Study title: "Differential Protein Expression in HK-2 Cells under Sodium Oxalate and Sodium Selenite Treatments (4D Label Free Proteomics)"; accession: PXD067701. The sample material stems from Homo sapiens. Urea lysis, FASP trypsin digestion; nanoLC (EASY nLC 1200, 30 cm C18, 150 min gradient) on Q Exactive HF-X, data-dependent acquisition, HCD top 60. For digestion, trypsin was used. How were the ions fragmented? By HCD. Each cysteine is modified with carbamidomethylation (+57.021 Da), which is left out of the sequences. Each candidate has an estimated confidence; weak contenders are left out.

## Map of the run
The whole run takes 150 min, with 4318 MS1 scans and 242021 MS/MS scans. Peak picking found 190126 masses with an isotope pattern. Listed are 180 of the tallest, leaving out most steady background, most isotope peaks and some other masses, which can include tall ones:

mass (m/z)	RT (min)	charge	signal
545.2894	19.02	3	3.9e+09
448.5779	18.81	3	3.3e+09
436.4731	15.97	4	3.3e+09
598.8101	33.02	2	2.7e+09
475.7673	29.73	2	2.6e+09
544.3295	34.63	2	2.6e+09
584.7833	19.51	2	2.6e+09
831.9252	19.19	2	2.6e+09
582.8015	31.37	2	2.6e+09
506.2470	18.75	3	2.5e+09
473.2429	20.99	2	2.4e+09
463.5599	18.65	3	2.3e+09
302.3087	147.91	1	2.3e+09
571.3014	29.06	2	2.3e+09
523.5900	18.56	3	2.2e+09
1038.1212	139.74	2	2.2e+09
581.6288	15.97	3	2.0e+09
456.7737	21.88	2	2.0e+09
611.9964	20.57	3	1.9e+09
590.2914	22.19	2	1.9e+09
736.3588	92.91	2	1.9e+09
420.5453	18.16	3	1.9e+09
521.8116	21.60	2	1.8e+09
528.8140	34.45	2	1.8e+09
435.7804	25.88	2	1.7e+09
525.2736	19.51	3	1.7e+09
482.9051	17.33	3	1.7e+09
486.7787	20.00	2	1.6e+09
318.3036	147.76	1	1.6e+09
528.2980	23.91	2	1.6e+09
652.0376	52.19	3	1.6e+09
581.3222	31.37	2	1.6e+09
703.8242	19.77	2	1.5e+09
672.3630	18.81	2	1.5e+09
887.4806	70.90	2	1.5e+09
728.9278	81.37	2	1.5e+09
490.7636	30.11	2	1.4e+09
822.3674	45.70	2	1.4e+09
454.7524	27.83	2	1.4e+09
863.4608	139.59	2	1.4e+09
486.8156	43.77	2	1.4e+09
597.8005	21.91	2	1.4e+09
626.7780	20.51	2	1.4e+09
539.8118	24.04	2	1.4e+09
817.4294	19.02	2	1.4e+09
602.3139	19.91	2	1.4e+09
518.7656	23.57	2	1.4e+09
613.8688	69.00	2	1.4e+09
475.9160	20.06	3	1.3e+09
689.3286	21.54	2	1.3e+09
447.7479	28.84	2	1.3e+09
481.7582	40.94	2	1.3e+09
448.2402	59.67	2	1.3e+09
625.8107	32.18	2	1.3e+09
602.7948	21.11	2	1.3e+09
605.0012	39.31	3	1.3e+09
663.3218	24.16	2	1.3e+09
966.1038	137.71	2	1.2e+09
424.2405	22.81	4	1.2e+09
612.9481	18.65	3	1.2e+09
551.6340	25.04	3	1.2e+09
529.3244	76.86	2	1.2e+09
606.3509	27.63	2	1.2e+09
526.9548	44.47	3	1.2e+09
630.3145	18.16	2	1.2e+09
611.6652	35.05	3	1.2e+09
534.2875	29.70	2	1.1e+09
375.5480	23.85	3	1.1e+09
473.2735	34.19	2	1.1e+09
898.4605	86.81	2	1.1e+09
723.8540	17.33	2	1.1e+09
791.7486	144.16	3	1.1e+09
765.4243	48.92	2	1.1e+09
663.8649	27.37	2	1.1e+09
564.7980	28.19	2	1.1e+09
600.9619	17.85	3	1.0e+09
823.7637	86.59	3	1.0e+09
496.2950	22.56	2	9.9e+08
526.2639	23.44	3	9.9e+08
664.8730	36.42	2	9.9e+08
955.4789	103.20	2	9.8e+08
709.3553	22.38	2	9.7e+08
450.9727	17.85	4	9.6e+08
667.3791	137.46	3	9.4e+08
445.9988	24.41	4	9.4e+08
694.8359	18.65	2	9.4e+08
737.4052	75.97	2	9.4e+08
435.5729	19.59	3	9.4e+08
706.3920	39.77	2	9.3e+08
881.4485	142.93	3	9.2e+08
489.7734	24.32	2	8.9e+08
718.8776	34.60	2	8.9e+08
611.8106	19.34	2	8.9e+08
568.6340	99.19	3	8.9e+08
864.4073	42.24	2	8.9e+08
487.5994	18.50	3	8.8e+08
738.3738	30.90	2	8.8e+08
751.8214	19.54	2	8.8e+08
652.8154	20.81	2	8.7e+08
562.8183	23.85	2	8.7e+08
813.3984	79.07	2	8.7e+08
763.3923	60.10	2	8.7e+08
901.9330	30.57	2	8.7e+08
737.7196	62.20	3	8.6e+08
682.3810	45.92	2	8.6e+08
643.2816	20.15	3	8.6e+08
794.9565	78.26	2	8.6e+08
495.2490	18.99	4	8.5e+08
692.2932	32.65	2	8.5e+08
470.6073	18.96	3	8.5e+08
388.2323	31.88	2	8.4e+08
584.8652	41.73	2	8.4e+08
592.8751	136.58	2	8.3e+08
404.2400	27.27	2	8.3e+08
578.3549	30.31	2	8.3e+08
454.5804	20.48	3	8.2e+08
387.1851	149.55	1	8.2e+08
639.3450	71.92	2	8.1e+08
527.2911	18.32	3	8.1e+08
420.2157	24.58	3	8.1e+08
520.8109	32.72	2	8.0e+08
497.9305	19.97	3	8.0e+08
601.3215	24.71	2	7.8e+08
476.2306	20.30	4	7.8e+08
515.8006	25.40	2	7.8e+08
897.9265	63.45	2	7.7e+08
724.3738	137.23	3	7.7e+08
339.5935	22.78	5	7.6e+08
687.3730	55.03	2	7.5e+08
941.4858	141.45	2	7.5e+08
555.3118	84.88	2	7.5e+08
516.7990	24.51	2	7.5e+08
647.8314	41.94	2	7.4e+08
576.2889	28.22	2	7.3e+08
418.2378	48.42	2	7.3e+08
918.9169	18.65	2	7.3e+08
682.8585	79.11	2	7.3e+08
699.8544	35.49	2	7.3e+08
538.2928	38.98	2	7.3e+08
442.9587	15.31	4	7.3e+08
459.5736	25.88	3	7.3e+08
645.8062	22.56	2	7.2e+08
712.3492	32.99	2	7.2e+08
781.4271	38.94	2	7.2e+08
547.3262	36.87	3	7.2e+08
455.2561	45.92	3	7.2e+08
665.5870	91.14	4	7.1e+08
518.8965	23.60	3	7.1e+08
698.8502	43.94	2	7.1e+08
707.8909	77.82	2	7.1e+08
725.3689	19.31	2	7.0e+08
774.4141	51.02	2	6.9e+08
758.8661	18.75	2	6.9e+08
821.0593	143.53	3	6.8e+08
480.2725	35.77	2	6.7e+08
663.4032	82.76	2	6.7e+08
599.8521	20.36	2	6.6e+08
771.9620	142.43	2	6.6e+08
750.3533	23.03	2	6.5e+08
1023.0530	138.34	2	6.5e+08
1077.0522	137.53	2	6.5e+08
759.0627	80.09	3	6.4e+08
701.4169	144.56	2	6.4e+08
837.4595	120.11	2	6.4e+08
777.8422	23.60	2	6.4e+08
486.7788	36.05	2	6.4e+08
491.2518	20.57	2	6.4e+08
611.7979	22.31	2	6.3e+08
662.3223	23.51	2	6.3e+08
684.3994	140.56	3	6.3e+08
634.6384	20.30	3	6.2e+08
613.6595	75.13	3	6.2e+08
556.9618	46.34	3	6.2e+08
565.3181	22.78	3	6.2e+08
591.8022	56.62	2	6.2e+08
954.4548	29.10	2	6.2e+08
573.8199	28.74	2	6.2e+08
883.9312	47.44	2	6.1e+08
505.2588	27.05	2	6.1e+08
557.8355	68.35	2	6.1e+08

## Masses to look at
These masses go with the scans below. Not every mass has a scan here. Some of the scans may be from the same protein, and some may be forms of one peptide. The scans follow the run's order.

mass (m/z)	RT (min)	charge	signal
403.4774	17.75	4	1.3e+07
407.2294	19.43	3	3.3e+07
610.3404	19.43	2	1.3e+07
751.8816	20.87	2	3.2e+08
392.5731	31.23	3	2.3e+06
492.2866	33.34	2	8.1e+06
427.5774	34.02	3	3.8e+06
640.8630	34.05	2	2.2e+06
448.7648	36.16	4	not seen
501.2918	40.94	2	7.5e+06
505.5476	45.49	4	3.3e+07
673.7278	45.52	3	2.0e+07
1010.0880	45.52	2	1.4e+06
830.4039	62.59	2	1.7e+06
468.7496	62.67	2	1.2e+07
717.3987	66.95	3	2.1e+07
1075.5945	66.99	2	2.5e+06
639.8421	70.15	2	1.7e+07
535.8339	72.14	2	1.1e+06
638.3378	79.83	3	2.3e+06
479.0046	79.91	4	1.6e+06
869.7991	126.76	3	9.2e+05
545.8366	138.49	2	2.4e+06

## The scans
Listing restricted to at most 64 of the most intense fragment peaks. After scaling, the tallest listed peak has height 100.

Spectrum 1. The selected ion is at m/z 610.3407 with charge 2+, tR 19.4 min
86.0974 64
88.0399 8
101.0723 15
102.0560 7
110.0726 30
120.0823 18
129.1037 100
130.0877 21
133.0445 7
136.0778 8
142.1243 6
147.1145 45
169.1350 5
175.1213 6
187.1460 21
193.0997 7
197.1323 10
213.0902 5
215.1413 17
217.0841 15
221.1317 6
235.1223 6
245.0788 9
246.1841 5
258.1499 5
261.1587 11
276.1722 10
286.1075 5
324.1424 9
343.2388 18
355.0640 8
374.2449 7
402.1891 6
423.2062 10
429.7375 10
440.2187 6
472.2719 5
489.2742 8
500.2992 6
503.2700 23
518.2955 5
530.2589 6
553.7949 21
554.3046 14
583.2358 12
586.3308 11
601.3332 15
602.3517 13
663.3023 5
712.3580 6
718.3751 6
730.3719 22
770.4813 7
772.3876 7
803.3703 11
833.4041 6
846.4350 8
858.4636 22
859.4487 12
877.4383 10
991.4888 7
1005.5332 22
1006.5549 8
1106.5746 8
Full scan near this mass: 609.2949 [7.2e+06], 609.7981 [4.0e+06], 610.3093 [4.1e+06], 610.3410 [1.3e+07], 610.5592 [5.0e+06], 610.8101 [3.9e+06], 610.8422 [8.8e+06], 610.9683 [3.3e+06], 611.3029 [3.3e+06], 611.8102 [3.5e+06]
Labelled peaks:
  147.1145 y1
  246.1841 y2
  343.2388 y3
  730.3719 y6
  858.4636 y7
  429.7375 y7^2+
  1005.5332 y8
  503.2700 y8^2+
  1106.5746 y9
  553.7949 y9^2+
  215.1413 b2
  877.4383 b7
  129.1037 y1-18
  130.0877 y1-17
  712.3580 y6-18
  197.1323 b2-18
  187.1460 a2
  601.3332 p-18^2+
  276.1722 int(FK)
  86.0974 imm. L/I
  102.0560 imm. E
  120.0823 imm. F
Matches:
1. ITFKEEEPVK, very high, 99%

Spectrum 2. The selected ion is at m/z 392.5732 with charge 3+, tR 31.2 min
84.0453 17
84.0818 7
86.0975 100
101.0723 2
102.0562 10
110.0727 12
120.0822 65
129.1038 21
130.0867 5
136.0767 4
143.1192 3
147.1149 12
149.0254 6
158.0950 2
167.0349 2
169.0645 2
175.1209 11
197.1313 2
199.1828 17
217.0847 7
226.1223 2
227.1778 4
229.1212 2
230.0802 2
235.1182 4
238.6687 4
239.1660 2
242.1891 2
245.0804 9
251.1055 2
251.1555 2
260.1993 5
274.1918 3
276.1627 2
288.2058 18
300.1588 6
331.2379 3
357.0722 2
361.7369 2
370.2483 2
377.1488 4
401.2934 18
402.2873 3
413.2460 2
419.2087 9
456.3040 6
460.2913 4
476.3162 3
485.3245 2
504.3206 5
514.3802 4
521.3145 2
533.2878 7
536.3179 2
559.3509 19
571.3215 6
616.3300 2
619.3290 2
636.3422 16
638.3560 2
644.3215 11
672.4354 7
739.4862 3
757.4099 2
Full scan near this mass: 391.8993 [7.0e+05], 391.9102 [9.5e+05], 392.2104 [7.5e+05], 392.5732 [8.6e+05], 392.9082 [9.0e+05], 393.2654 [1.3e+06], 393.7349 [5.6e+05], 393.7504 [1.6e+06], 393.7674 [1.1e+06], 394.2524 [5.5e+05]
Labelled peaks:
  175.1209 y1
  288.2058 y2
  401.2934 y3
  514.3802 y4
  739.4862 y6
  370.2483 y6^2+
  300.1588 b3
  158.0950 y1-17
  361.7369 y6-17^2+
  169.0645 b2-18
  419.2087 b4-18
  644.3215 b6-18
  757.4099 b7-18
  102.0562 a1
  84.0453 imm. E-18
  86.0975 imm. L/I
  101.0723 imm. Q
  110.0727 imm. H
Matches:
1. EGLHPQIIIR, very high, 99%

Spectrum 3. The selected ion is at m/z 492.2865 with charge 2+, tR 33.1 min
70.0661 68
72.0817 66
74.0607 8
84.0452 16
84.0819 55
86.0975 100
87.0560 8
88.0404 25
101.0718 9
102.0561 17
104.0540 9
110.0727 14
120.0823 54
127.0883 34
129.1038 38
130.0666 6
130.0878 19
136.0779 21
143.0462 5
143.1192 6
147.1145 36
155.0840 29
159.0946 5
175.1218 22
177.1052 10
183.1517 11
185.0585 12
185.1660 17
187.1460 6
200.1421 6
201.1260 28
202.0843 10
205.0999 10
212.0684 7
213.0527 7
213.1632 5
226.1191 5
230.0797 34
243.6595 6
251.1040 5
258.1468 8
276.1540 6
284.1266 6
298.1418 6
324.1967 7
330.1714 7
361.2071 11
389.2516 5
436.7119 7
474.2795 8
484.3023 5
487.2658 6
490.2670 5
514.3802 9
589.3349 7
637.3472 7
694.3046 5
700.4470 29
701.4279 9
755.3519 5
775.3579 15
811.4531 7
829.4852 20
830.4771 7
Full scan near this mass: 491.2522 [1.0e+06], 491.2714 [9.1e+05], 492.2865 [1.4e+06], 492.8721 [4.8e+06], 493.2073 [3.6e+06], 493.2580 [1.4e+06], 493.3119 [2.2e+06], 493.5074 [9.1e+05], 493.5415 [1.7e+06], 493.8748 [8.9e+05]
Labelled peaks:
  175.1218 y1
  514.3802 y4
  700.4470 y6
  829.4852 y7
  155.0840 b2
  284.1266 b3
  127.0883 a2
  70.0661 imm. P
  84.0452 imm. E-18
  86.0975 imm. L/I
  102.0561 imm. E
Matches:
1. GPEGELLIR, low, 40%

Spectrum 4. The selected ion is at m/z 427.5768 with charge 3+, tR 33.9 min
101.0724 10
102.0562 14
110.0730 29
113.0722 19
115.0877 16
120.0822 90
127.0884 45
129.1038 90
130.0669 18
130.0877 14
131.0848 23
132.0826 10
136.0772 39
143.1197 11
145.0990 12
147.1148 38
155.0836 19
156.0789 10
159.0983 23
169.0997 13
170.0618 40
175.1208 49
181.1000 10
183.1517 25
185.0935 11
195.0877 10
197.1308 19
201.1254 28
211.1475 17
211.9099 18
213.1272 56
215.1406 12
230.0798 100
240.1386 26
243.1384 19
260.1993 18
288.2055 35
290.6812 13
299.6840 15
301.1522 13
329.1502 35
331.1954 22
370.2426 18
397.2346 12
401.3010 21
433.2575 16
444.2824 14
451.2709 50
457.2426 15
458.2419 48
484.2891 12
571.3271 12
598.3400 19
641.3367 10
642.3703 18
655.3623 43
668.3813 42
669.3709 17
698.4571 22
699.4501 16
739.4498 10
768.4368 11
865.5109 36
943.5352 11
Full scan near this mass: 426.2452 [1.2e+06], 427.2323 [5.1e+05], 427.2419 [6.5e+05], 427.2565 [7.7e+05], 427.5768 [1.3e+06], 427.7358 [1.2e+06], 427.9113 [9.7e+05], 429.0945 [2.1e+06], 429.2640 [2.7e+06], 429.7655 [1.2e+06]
Labelled peaks:
  175.1208 y1
  288.2055 y2
  451.2709 y3
  598.3400 y4
  655.3623 y5
  433.2575 y7^2+
  131.0848 a2
  102.0562 imm. E
  120.0822 imm. F
  136.0772 imm. Y
Matches:
1. GTEKPLGFYIR, very high, 99%

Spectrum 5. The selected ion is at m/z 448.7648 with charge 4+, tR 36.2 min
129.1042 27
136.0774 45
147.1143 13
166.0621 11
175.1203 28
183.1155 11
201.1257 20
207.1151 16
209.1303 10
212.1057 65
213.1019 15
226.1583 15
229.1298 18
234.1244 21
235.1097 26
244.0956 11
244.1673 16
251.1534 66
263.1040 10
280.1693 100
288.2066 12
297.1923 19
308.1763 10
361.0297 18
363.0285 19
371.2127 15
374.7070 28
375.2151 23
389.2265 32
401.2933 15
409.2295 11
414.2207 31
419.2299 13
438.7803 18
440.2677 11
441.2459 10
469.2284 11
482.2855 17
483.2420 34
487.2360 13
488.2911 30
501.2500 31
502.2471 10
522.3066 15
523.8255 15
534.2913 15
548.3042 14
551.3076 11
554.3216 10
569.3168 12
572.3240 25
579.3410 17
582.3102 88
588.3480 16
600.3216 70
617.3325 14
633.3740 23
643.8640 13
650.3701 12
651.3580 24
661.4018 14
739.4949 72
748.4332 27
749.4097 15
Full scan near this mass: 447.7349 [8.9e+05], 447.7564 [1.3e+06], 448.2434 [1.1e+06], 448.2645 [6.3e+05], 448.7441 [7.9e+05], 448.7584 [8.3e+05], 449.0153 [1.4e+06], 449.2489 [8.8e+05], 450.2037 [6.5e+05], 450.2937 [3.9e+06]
Against scan 2, the neutral mass is about 616.33 Da heavier. Shared peaks include that scan's y1, y2, y3 and y6.
Labelled peaks:
  175.1203 y1
  288.2066 y2
  401.2933 y3
  739.4949 y6
  438.7803 y7^2+
  523.8255 y9^2+
  588.3480 y10^2+
  226.1583 b2
  389.2265 b3
  488.2911 b4
  617.3325 b5
  579.3410 y10-18^2+
  643.8640 y11-18^2+
  209.1303 b2-17
  371.2127 b3-18
  308.1763 int(GLH)
  136.0774 imm. Y
Matches:
1. KPYVEEGLHPQIIIR, very high, 99%

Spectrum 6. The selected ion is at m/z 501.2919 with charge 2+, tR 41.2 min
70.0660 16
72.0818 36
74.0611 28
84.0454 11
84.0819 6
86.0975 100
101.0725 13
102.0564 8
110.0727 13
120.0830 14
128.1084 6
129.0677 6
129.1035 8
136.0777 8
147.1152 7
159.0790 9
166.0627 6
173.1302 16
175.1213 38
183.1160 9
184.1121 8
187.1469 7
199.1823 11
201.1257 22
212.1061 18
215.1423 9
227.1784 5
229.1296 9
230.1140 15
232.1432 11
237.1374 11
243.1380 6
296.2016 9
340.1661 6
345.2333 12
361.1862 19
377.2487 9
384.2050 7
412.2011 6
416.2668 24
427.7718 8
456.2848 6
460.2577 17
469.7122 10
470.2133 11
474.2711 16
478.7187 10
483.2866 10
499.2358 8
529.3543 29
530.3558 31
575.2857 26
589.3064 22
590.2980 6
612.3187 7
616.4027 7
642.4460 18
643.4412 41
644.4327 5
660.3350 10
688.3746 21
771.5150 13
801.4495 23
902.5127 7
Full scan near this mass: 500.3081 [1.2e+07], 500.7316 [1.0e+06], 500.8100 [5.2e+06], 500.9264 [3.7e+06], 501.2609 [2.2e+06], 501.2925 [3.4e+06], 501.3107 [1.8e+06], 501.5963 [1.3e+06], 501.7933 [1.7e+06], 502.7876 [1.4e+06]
Labelled peaks:
  175.1213 y1
  232.1432 y2
  361.1862 y3
  474.2711 y4
  688.3746 y6
  801.4495 y7
  201.1257 b2
  229.1296 y4-17^2+
  183.1160 b2-18
  296.2016 b3-18
  74.0611 a1
  173.1302 a2
  72.0818 imm. V
  84.0454 imm. E-18
  86.0975 imm. L/I
  102.0564 imm. E
Matches:
1. TVLDVLEGR, very high, 98%

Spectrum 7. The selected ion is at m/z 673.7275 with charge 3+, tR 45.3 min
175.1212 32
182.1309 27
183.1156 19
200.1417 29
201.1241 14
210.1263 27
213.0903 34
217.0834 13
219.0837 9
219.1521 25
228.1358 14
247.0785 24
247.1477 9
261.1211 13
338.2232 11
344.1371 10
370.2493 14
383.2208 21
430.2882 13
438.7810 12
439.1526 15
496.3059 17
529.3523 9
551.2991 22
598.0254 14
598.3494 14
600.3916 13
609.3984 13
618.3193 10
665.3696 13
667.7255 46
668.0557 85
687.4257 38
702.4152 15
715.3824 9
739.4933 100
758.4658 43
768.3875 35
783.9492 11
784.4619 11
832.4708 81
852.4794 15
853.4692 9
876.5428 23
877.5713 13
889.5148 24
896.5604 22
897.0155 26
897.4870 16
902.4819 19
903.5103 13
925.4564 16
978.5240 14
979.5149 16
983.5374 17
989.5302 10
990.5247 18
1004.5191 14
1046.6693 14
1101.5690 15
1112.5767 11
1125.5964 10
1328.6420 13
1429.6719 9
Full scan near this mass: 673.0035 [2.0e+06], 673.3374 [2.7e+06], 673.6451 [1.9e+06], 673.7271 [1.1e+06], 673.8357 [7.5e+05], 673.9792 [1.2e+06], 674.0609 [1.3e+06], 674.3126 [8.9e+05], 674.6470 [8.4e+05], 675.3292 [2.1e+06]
Against scan 5, this peptide measures about 227.13 Da heavier. Recurring here: scan 5's y1, y6 and y7^2+.
Labelled peaks:
  175.1212 y1
  739.4933 y6
  370.2493 y6^2+
  876.5428 y7
  438.7810 y7^2+
  1046.6693 y9
  702.4152 y12^2+
  783.9492 y13^2+
  832.4708 y14^2+
  228.1358 b2
  210.1263 b2-18
  338.2232 b3-18
  598.3494 b5-18
  1125.5964 b10-18
  200.1417 a2
  667.7255 p-18^3+
  668.0557 p-17^3+
Matches:
1. QVKPYVEEGLHPQIIIR, high, 90%
Probable second peptide in the scan: MDANSATSEEMNEIIHAR (3+), giving b2 247.0785, y3 383.2208, y4 496.3059, y7 852.4794, y11 1328.6420

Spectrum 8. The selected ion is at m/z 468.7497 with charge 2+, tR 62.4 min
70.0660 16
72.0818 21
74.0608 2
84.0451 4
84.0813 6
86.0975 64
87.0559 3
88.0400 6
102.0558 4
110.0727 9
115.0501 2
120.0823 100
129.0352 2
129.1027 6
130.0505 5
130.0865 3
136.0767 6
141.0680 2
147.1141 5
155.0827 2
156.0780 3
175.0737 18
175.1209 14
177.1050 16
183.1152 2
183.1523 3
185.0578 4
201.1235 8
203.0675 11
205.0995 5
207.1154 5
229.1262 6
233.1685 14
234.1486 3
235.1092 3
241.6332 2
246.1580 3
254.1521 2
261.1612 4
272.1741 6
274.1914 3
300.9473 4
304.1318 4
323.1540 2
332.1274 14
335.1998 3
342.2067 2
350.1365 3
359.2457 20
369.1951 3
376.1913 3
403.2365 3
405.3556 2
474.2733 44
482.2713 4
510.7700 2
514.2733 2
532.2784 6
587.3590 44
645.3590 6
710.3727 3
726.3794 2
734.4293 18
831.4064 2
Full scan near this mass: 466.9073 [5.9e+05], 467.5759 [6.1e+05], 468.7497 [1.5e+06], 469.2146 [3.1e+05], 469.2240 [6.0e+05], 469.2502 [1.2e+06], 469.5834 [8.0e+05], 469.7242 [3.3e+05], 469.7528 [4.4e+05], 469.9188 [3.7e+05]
Labelled peaks:
  175.1209 y1
  246.1580 y2
  359.2457 y3
  474.2733 y4
  587.3590 y5
  734.4293 y6
  203.0675 b2
  350.1365 b3
  229.1262 y4-17^2+
  185.0578 b2-18
  332.1274 b3-18
  88.0400 a1
  175.0737 a2
  207.1154 int(SF-28)
  233.1685 int(FL-28)
  235.1092 int(SF)
  261.1612 int(FL)
  342.2067 int(LDL)
  376.1913 int(FLD)
  86.0975 imm. L/I
  120.0823 imm. F
Matches:
1. DSFLDLAR, very high, 99%

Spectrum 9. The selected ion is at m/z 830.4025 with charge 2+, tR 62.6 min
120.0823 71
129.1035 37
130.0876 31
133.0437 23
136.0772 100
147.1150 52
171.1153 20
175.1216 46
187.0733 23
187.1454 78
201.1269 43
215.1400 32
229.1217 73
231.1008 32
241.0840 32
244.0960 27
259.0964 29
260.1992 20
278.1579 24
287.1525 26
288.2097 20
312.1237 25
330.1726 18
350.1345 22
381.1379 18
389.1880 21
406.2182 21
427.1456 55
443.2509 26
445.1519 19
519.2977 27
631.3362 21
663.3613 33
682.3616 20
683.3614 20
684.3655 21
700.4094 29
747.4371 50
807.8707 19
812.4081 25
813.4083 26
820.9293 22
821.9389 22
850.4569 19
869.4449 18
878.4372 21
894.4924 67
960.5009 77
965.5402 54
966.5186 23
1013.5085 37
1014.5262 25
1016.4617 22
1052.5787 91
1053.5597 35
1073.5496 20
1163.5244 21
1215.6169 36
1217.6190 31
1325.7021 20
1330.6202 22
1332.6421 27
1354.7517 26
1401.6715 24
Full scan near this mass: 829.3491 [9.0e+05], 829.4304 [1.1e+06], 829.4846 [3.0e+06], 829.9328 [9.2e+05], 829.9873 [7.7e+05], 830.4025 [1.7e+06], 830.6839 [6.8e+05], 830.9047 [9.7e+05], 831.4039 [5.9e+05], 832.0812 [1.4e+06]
Labelled peaks:
  147.1150 y1
  260.1992 y2
  747.4371 y7
  894.4924 y8
  965.5402 y9
  1052.5787 y10
  1215.6169 y11
  1401.6715 y13
  259.0964 b2
  445.1519 b4
  129.1035 y1-18
  130.0876 y1-17
  241.0840 b2-18
  312.1237 b3-18
  427.1456 b4-18
  231.1008 a2
  443.2509 int(DTLI)
  120.0823 imm. F
  136.0772 imm. Y
Matches:
1. EEADYSAFGTDTLIK, very high, 99%

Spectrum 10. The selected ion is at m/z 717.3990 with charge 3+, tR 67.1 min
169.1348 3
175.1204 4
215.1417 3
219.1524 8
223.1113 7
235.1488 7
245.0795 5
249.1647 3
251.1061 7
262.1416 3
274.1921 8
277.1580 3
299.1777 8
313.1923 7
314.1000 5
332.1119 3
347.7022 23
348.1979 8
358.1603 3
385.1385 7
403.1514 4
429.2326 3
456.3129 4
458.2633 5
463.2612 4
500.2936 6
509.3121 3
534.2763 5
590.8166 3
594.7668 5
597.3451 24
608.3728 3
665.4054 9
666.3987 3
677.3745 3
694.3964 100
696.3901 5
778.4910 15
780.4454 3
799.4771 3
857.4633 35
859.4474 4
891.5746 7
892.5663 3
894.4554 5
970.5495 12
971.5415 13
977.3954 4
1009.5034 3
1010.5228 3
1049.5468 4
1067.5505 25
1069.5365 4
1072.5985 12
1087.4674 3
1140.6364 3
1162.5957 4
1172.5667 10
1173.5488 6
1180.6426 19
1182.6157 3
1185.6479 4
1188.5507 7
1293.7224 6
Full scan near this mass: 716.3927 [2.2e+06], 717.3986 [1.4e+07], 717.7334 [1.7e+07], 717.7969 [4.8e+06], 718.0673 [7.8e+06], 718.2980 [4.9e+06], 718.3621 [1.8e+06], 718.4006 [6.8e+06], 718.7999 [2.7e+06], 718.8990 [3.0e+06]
Labelled peaks:
  175.1204 y1
  274.1921 y2
  500.2936 y4
  597.3451 y5
  299.1777 y5^2+
  694.3964 y6
  347.7022 y6^2+
  857.4633 y7
  429.2326 y7^2+
  970.5495 y8
  1140.6364 y10
  245.0795 b2
  332.1119 b3
  403.1514 b4
  1010.5228 b10
  1067.5505 b11
  534.2763 b11^2+
  1180.6426 b12
  590.8166 b12^2+
  1293.7224 b13
  677.3745 y6-17
  314.1000 b3-18
  385.1385 b4-18
  1049.5468 b11-18
  249.1647 int(IY-28)
  277.1580 int(IY)
  313.1923 int(PSK)
  509.3121 int(PSKPV)
Matches:
1. EDSAPSKPVVGIIYPPPEVR, very high, 99%

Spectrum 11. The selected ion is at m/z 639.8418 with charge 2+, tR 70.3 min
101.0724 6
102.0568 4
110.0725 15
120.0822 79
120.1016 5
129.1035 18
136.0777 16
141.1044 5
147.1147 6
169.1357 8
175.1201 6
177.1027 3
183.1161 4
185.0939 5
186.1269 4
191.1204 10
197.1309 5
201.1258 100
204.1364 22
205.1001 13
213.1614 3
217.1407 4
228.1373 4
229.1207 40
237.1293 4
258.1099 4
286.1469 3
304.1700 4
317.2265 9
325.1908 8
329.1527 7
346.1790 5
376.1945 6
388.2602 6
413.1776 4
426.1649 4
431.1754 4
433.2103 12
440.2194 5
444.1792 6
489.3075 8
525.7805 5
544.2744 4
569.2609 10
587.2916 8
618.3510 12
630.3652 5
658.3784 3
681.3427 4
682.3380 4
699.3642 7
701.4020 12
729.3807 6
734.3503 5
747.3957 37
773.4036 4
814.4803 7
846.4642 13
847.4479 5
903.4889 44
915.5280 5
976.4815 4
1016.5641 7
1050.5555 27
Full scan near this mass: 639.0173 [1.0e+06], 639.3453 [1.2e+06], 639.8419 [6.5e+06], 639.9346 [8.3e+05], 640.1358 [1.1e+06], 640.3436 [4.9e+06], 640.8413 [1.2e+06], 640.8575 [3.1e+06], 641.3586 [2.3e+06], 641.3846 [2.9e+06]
Labelled peaks:
  147.1147 y1
  204.1364 y2
  388.2602 y4
  489.3075 y5
  618.3510 y6
  747.3957 y7
  846.4642 y8
  903.4889 y9
  1050.5555 y10
  525.7805 y10^2+
  229.1207 b2
  376.1945 b3
  433.2103 b4
  129.1035 y1-18
  186.1269 y2-18
  729.3807 y7-18
  201.1258 a2
  177.1027 int(FG-28)
  205.1001 int(FG)
  304.1700 int(FGV)
  102.0568 imm. E
  120.0822 imm. F
Matches:
1. DIFGVEETAIGK, very high, 99%

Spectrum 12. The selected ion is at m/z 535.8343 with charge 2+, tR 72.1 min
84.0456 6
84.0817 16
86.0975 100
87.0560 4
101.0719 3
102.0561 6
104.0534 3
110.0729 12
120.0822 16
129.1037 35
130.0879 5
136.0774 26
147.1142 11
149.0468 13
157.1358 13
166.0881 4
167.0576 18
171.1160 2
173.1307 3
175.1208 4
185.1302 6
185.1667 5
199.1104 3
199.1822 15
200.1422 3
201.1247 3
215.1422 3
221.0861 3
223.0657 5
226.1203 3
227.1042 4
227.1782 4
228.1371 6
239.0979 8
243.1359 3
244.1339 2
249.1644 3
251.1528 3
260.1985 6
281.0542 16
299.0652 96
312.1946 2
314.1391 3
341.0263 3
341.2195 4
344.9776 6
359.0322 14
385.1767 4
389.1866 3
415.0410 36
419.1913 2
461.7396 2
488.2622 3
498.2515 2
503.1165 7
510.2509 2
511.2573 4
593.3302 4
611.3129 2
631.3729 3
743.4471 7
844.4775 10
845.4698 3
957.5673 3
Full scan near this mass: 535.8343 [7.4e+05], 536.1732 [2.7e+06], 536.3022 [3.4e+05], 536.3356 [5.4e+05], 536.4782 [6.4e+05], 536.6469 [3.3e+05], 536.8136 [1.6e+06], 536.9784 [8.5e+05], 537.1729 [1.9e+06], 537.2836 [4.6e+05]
Labelled peaks:
  147.1142 y1
  260.1985 y2
  631.3729 y5
  844.4775 y7
  957.5673 y8
  227.1782 b2
  341.2195 b3
  129.1037 y1-18
  130.0879 y1-17
  199.1822 a2
  84.0456 imm. E-18
  84.0817 imm. K-17
  86.0975 imm. L/I
  87.0560 imm. N
  102.0561 imm. E
Matches:
1. LLNVELELK, moderate, 75%

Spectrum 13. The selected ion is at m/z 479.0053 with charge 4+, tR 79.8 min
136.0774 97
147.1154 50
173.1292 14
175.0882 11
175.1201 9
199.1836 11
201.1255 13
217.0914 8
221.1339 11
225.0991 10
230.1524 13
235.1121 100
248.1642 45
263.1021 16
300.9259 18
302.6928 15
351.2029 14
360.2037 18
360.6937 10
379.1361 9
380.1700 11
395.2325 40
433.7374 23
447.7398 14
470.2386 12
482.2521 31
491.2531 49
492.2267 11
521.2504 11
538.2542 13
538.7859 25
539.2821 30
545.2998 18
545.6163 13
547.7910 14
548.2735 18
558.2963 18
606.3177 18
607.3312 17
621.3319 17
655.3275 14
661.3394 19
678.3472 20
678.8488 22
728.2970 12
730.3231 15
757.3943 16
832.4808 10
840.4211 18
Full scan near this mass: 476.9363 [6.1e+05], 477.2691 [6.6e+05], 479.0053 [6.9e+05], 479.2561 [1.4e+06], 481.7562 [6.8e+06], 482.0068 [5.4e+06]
Labelled peaks:
  147.1154 y1
  248.1642 y2
  395.2325 y3
  558.2963 y4
  263.1021 b2
  757.3943 b6
  447.7398 b7^2+
  491.2531 b8^2+
  547.7910 b9^2+
  621.3319 b10^2+
  678.3472 b11^2+
  230.1524 y2-18
  655.3275 y5-17
  482.2521 b8-18^2+
  538.7859 b9-18^2+
  539.2821 b9-17^2+
  235.1121 a2
  173.1292 int(SL-28)
  201.1255 int(SL)
  225.0991 int(HS)
  136.0774 imm. Y
  678.8488 b11^2+ 13C
Matches:
1. DFLRPQHSLFNYFTK, very high, 99%

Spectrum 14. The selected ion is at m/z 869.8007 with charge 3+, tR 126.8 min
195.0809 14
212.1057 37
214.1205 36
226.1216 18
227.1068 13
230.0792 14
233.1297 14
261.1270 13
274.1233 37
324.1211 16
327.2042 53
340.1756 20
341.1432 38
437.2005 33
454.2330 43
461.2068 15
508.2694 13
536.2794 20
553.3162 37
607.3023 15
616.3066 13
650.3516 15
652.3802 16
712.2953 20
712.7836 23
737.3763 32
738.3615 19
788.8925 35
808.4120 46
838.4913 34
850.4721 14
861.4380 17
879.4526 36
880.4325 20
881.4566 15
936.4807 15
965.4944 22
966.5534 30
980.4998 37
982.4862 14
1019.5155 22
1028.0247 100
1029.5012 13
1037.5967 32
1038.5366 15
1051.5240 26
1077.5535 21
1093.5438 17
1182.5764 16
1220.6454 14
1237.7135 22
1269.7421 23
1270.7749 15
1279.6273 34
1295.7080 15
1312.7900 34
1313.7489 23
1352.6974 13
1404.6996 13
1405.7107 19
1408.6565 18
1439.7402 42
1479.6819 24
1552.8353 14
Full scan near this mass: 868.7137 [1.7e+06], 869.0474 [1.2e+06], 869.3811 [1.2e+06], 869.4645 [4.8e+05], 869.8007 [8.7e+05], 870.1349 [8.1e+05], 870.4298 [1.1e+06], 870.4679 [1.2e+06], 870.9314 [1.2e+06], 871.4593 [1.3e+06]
Labelled peaks:
  553.3162 y4
  652.3802 y5
  838.4913 y7
  966.5534 y8
  1037.5967 y9
  1237.7135 y11
  1439.7402 y13
  1552.8353 y14
  1028.0247 y18^2+
  1077.5535 y19^2+
  212.1057 b2
  341.1432 b3
  454.2330 b4
  650.3516 b6
  1019.5155 y18-17^2+
  324.1211 b3-17
  437.2005 b4-17
  536.2794 b5-17
  327.2042 int(VVQ)
  616.3066 int(PQNYI)
Matches:
1. NPELVPQNYISDSLAQSVVQHLR, very high, 99%

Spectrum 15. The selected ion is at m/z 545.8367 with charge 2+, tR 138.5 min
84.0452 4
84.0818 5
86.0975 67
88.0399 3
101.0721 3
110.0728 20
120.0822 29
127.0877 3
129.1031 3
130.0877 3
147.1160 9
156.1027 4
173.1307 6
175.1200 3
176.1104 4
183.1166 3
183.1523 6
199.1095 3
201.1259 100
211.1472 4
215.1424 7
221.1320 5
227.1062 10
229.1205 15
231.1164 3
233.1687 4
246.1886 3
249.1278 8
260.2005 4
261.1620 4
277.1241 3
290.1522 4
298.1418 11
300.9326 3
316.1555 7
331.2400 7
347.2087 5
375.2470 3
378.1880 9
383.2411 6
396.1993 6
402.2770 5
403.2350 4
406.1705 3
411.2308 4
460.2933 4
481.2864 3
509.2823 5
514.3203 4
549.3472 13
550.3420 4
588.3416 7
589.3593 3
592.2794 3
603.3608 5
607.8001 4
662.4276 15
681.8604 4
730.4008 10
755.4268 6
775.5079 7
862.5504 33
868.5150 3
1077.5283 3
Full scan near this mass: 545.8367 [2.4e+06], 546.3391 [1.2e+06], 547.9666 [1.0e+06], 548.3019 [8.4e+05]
Labelled peaks:
  147.1160 y1
  260.2005 y2
  331.2400 y3
  402.2770 y4
  549.3472 y5
  662.4276 y6
  775.5079 y7
  862.5504 y8
  229.1205 b2
  316.1555 b3
  129.1031 y1-18
  130.0877 y1-17
  298.1418 b3-18
  411.2308 b4-18
  88.0399 a1
  201.1259 a2
  233.1687 int(IF-28)
  261.1620 int(IF)
  290.1522 int(FAA)
  84.0818 imm. K-17
  86.0975 imm. L/I
  120.0822 imm. F
Matches:
1. DISLIFAALK, very high, 99%

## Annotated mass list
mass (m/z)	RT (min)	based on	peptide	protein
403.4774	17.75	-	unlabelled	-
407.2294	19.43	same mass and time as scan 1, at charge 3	ITFKEEEPVK	HNRNPD (or a close relative)
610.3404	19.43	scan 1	ITFKEEEPVK	HNRNPD (or a close relative)
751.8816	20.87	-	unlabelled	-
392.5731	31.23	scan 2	EGLHPQIIIR	CCT7
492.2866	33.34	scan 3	GPEGELLIR (only a guess)	SLC1A5, if the peptide is right
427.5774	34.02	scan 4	GTEKPLGFYIR	PARD6B
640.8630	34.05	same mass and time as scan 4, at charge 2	GTEKPLGFYIR	PARD6B
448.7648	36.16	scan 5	KPYVEEGLHPQIIIR	CCT7
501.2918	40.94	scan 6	TVLDVLEGR	VWA8
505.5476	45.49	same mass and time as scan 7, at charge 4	QVKPYVEEGLHPQIIIR	CCT7
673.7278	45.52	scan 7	QVKPYVEEGLHPQIIIR	CCT7
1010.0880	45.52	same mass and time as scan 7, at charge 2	QVKPYVEEGLHPQIIIR	CCT7
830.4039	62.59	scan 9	EEADYSAFGTDTLIK	PARD6B
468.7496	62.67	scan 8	DSFLDLAR	SLC1A5 (or a close relative)
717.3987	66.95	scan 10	EDSAPSKPVVGIIYPPPEVR	SF3A1
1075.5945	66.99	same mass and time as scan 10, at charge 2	EDSAPSKPVVGIIYPPPEVR	SF3A1
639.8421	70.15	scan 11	DIFGVEETAIGK	SF3A1
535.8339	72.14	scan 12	LLNVELELK (uncertain)	CCT7, if the peptide is right
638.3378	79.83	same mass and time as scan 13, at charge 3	DFLRPQHSLFNYFTK	SF3A1
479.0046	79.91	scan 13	DFLRPQHSLFNYFTK	SF3A1
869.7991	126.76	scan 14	NPELVPQNYISDSLAQSVVQHLR	VWA8
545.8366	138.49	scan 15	DISLIFAALK	LARP1

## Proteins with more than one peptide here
- Scans 2, 5 and 7: 3 peptides of T-complex protein 1 subunit eta (CCT7, Q99832). These scans cover residues 107-123 of its 543 residues. Scan 12 may belong here too.
- Scans 4 and 9: 2 peptides of Partitioning defective 6 homolog beta (PARD6B, Q9BYG5). These scans cover residues 97-111 and 164-174 of its 372 residues.
- Scans 6 and 14: 2 peptides of von Willebrand factor A domain-containing protein 8 (VWA8, A3KMH1). These scans cover residues 72-94 and 1251-1259 of its 1905 residues.
- Scans 10, 11 and 13: 3 peptides of Splicing factor 3A subunit 1 (SF3A1, Q15459). These scans cover residues 31-50, 196-210 and 475-486 of its 793 residues.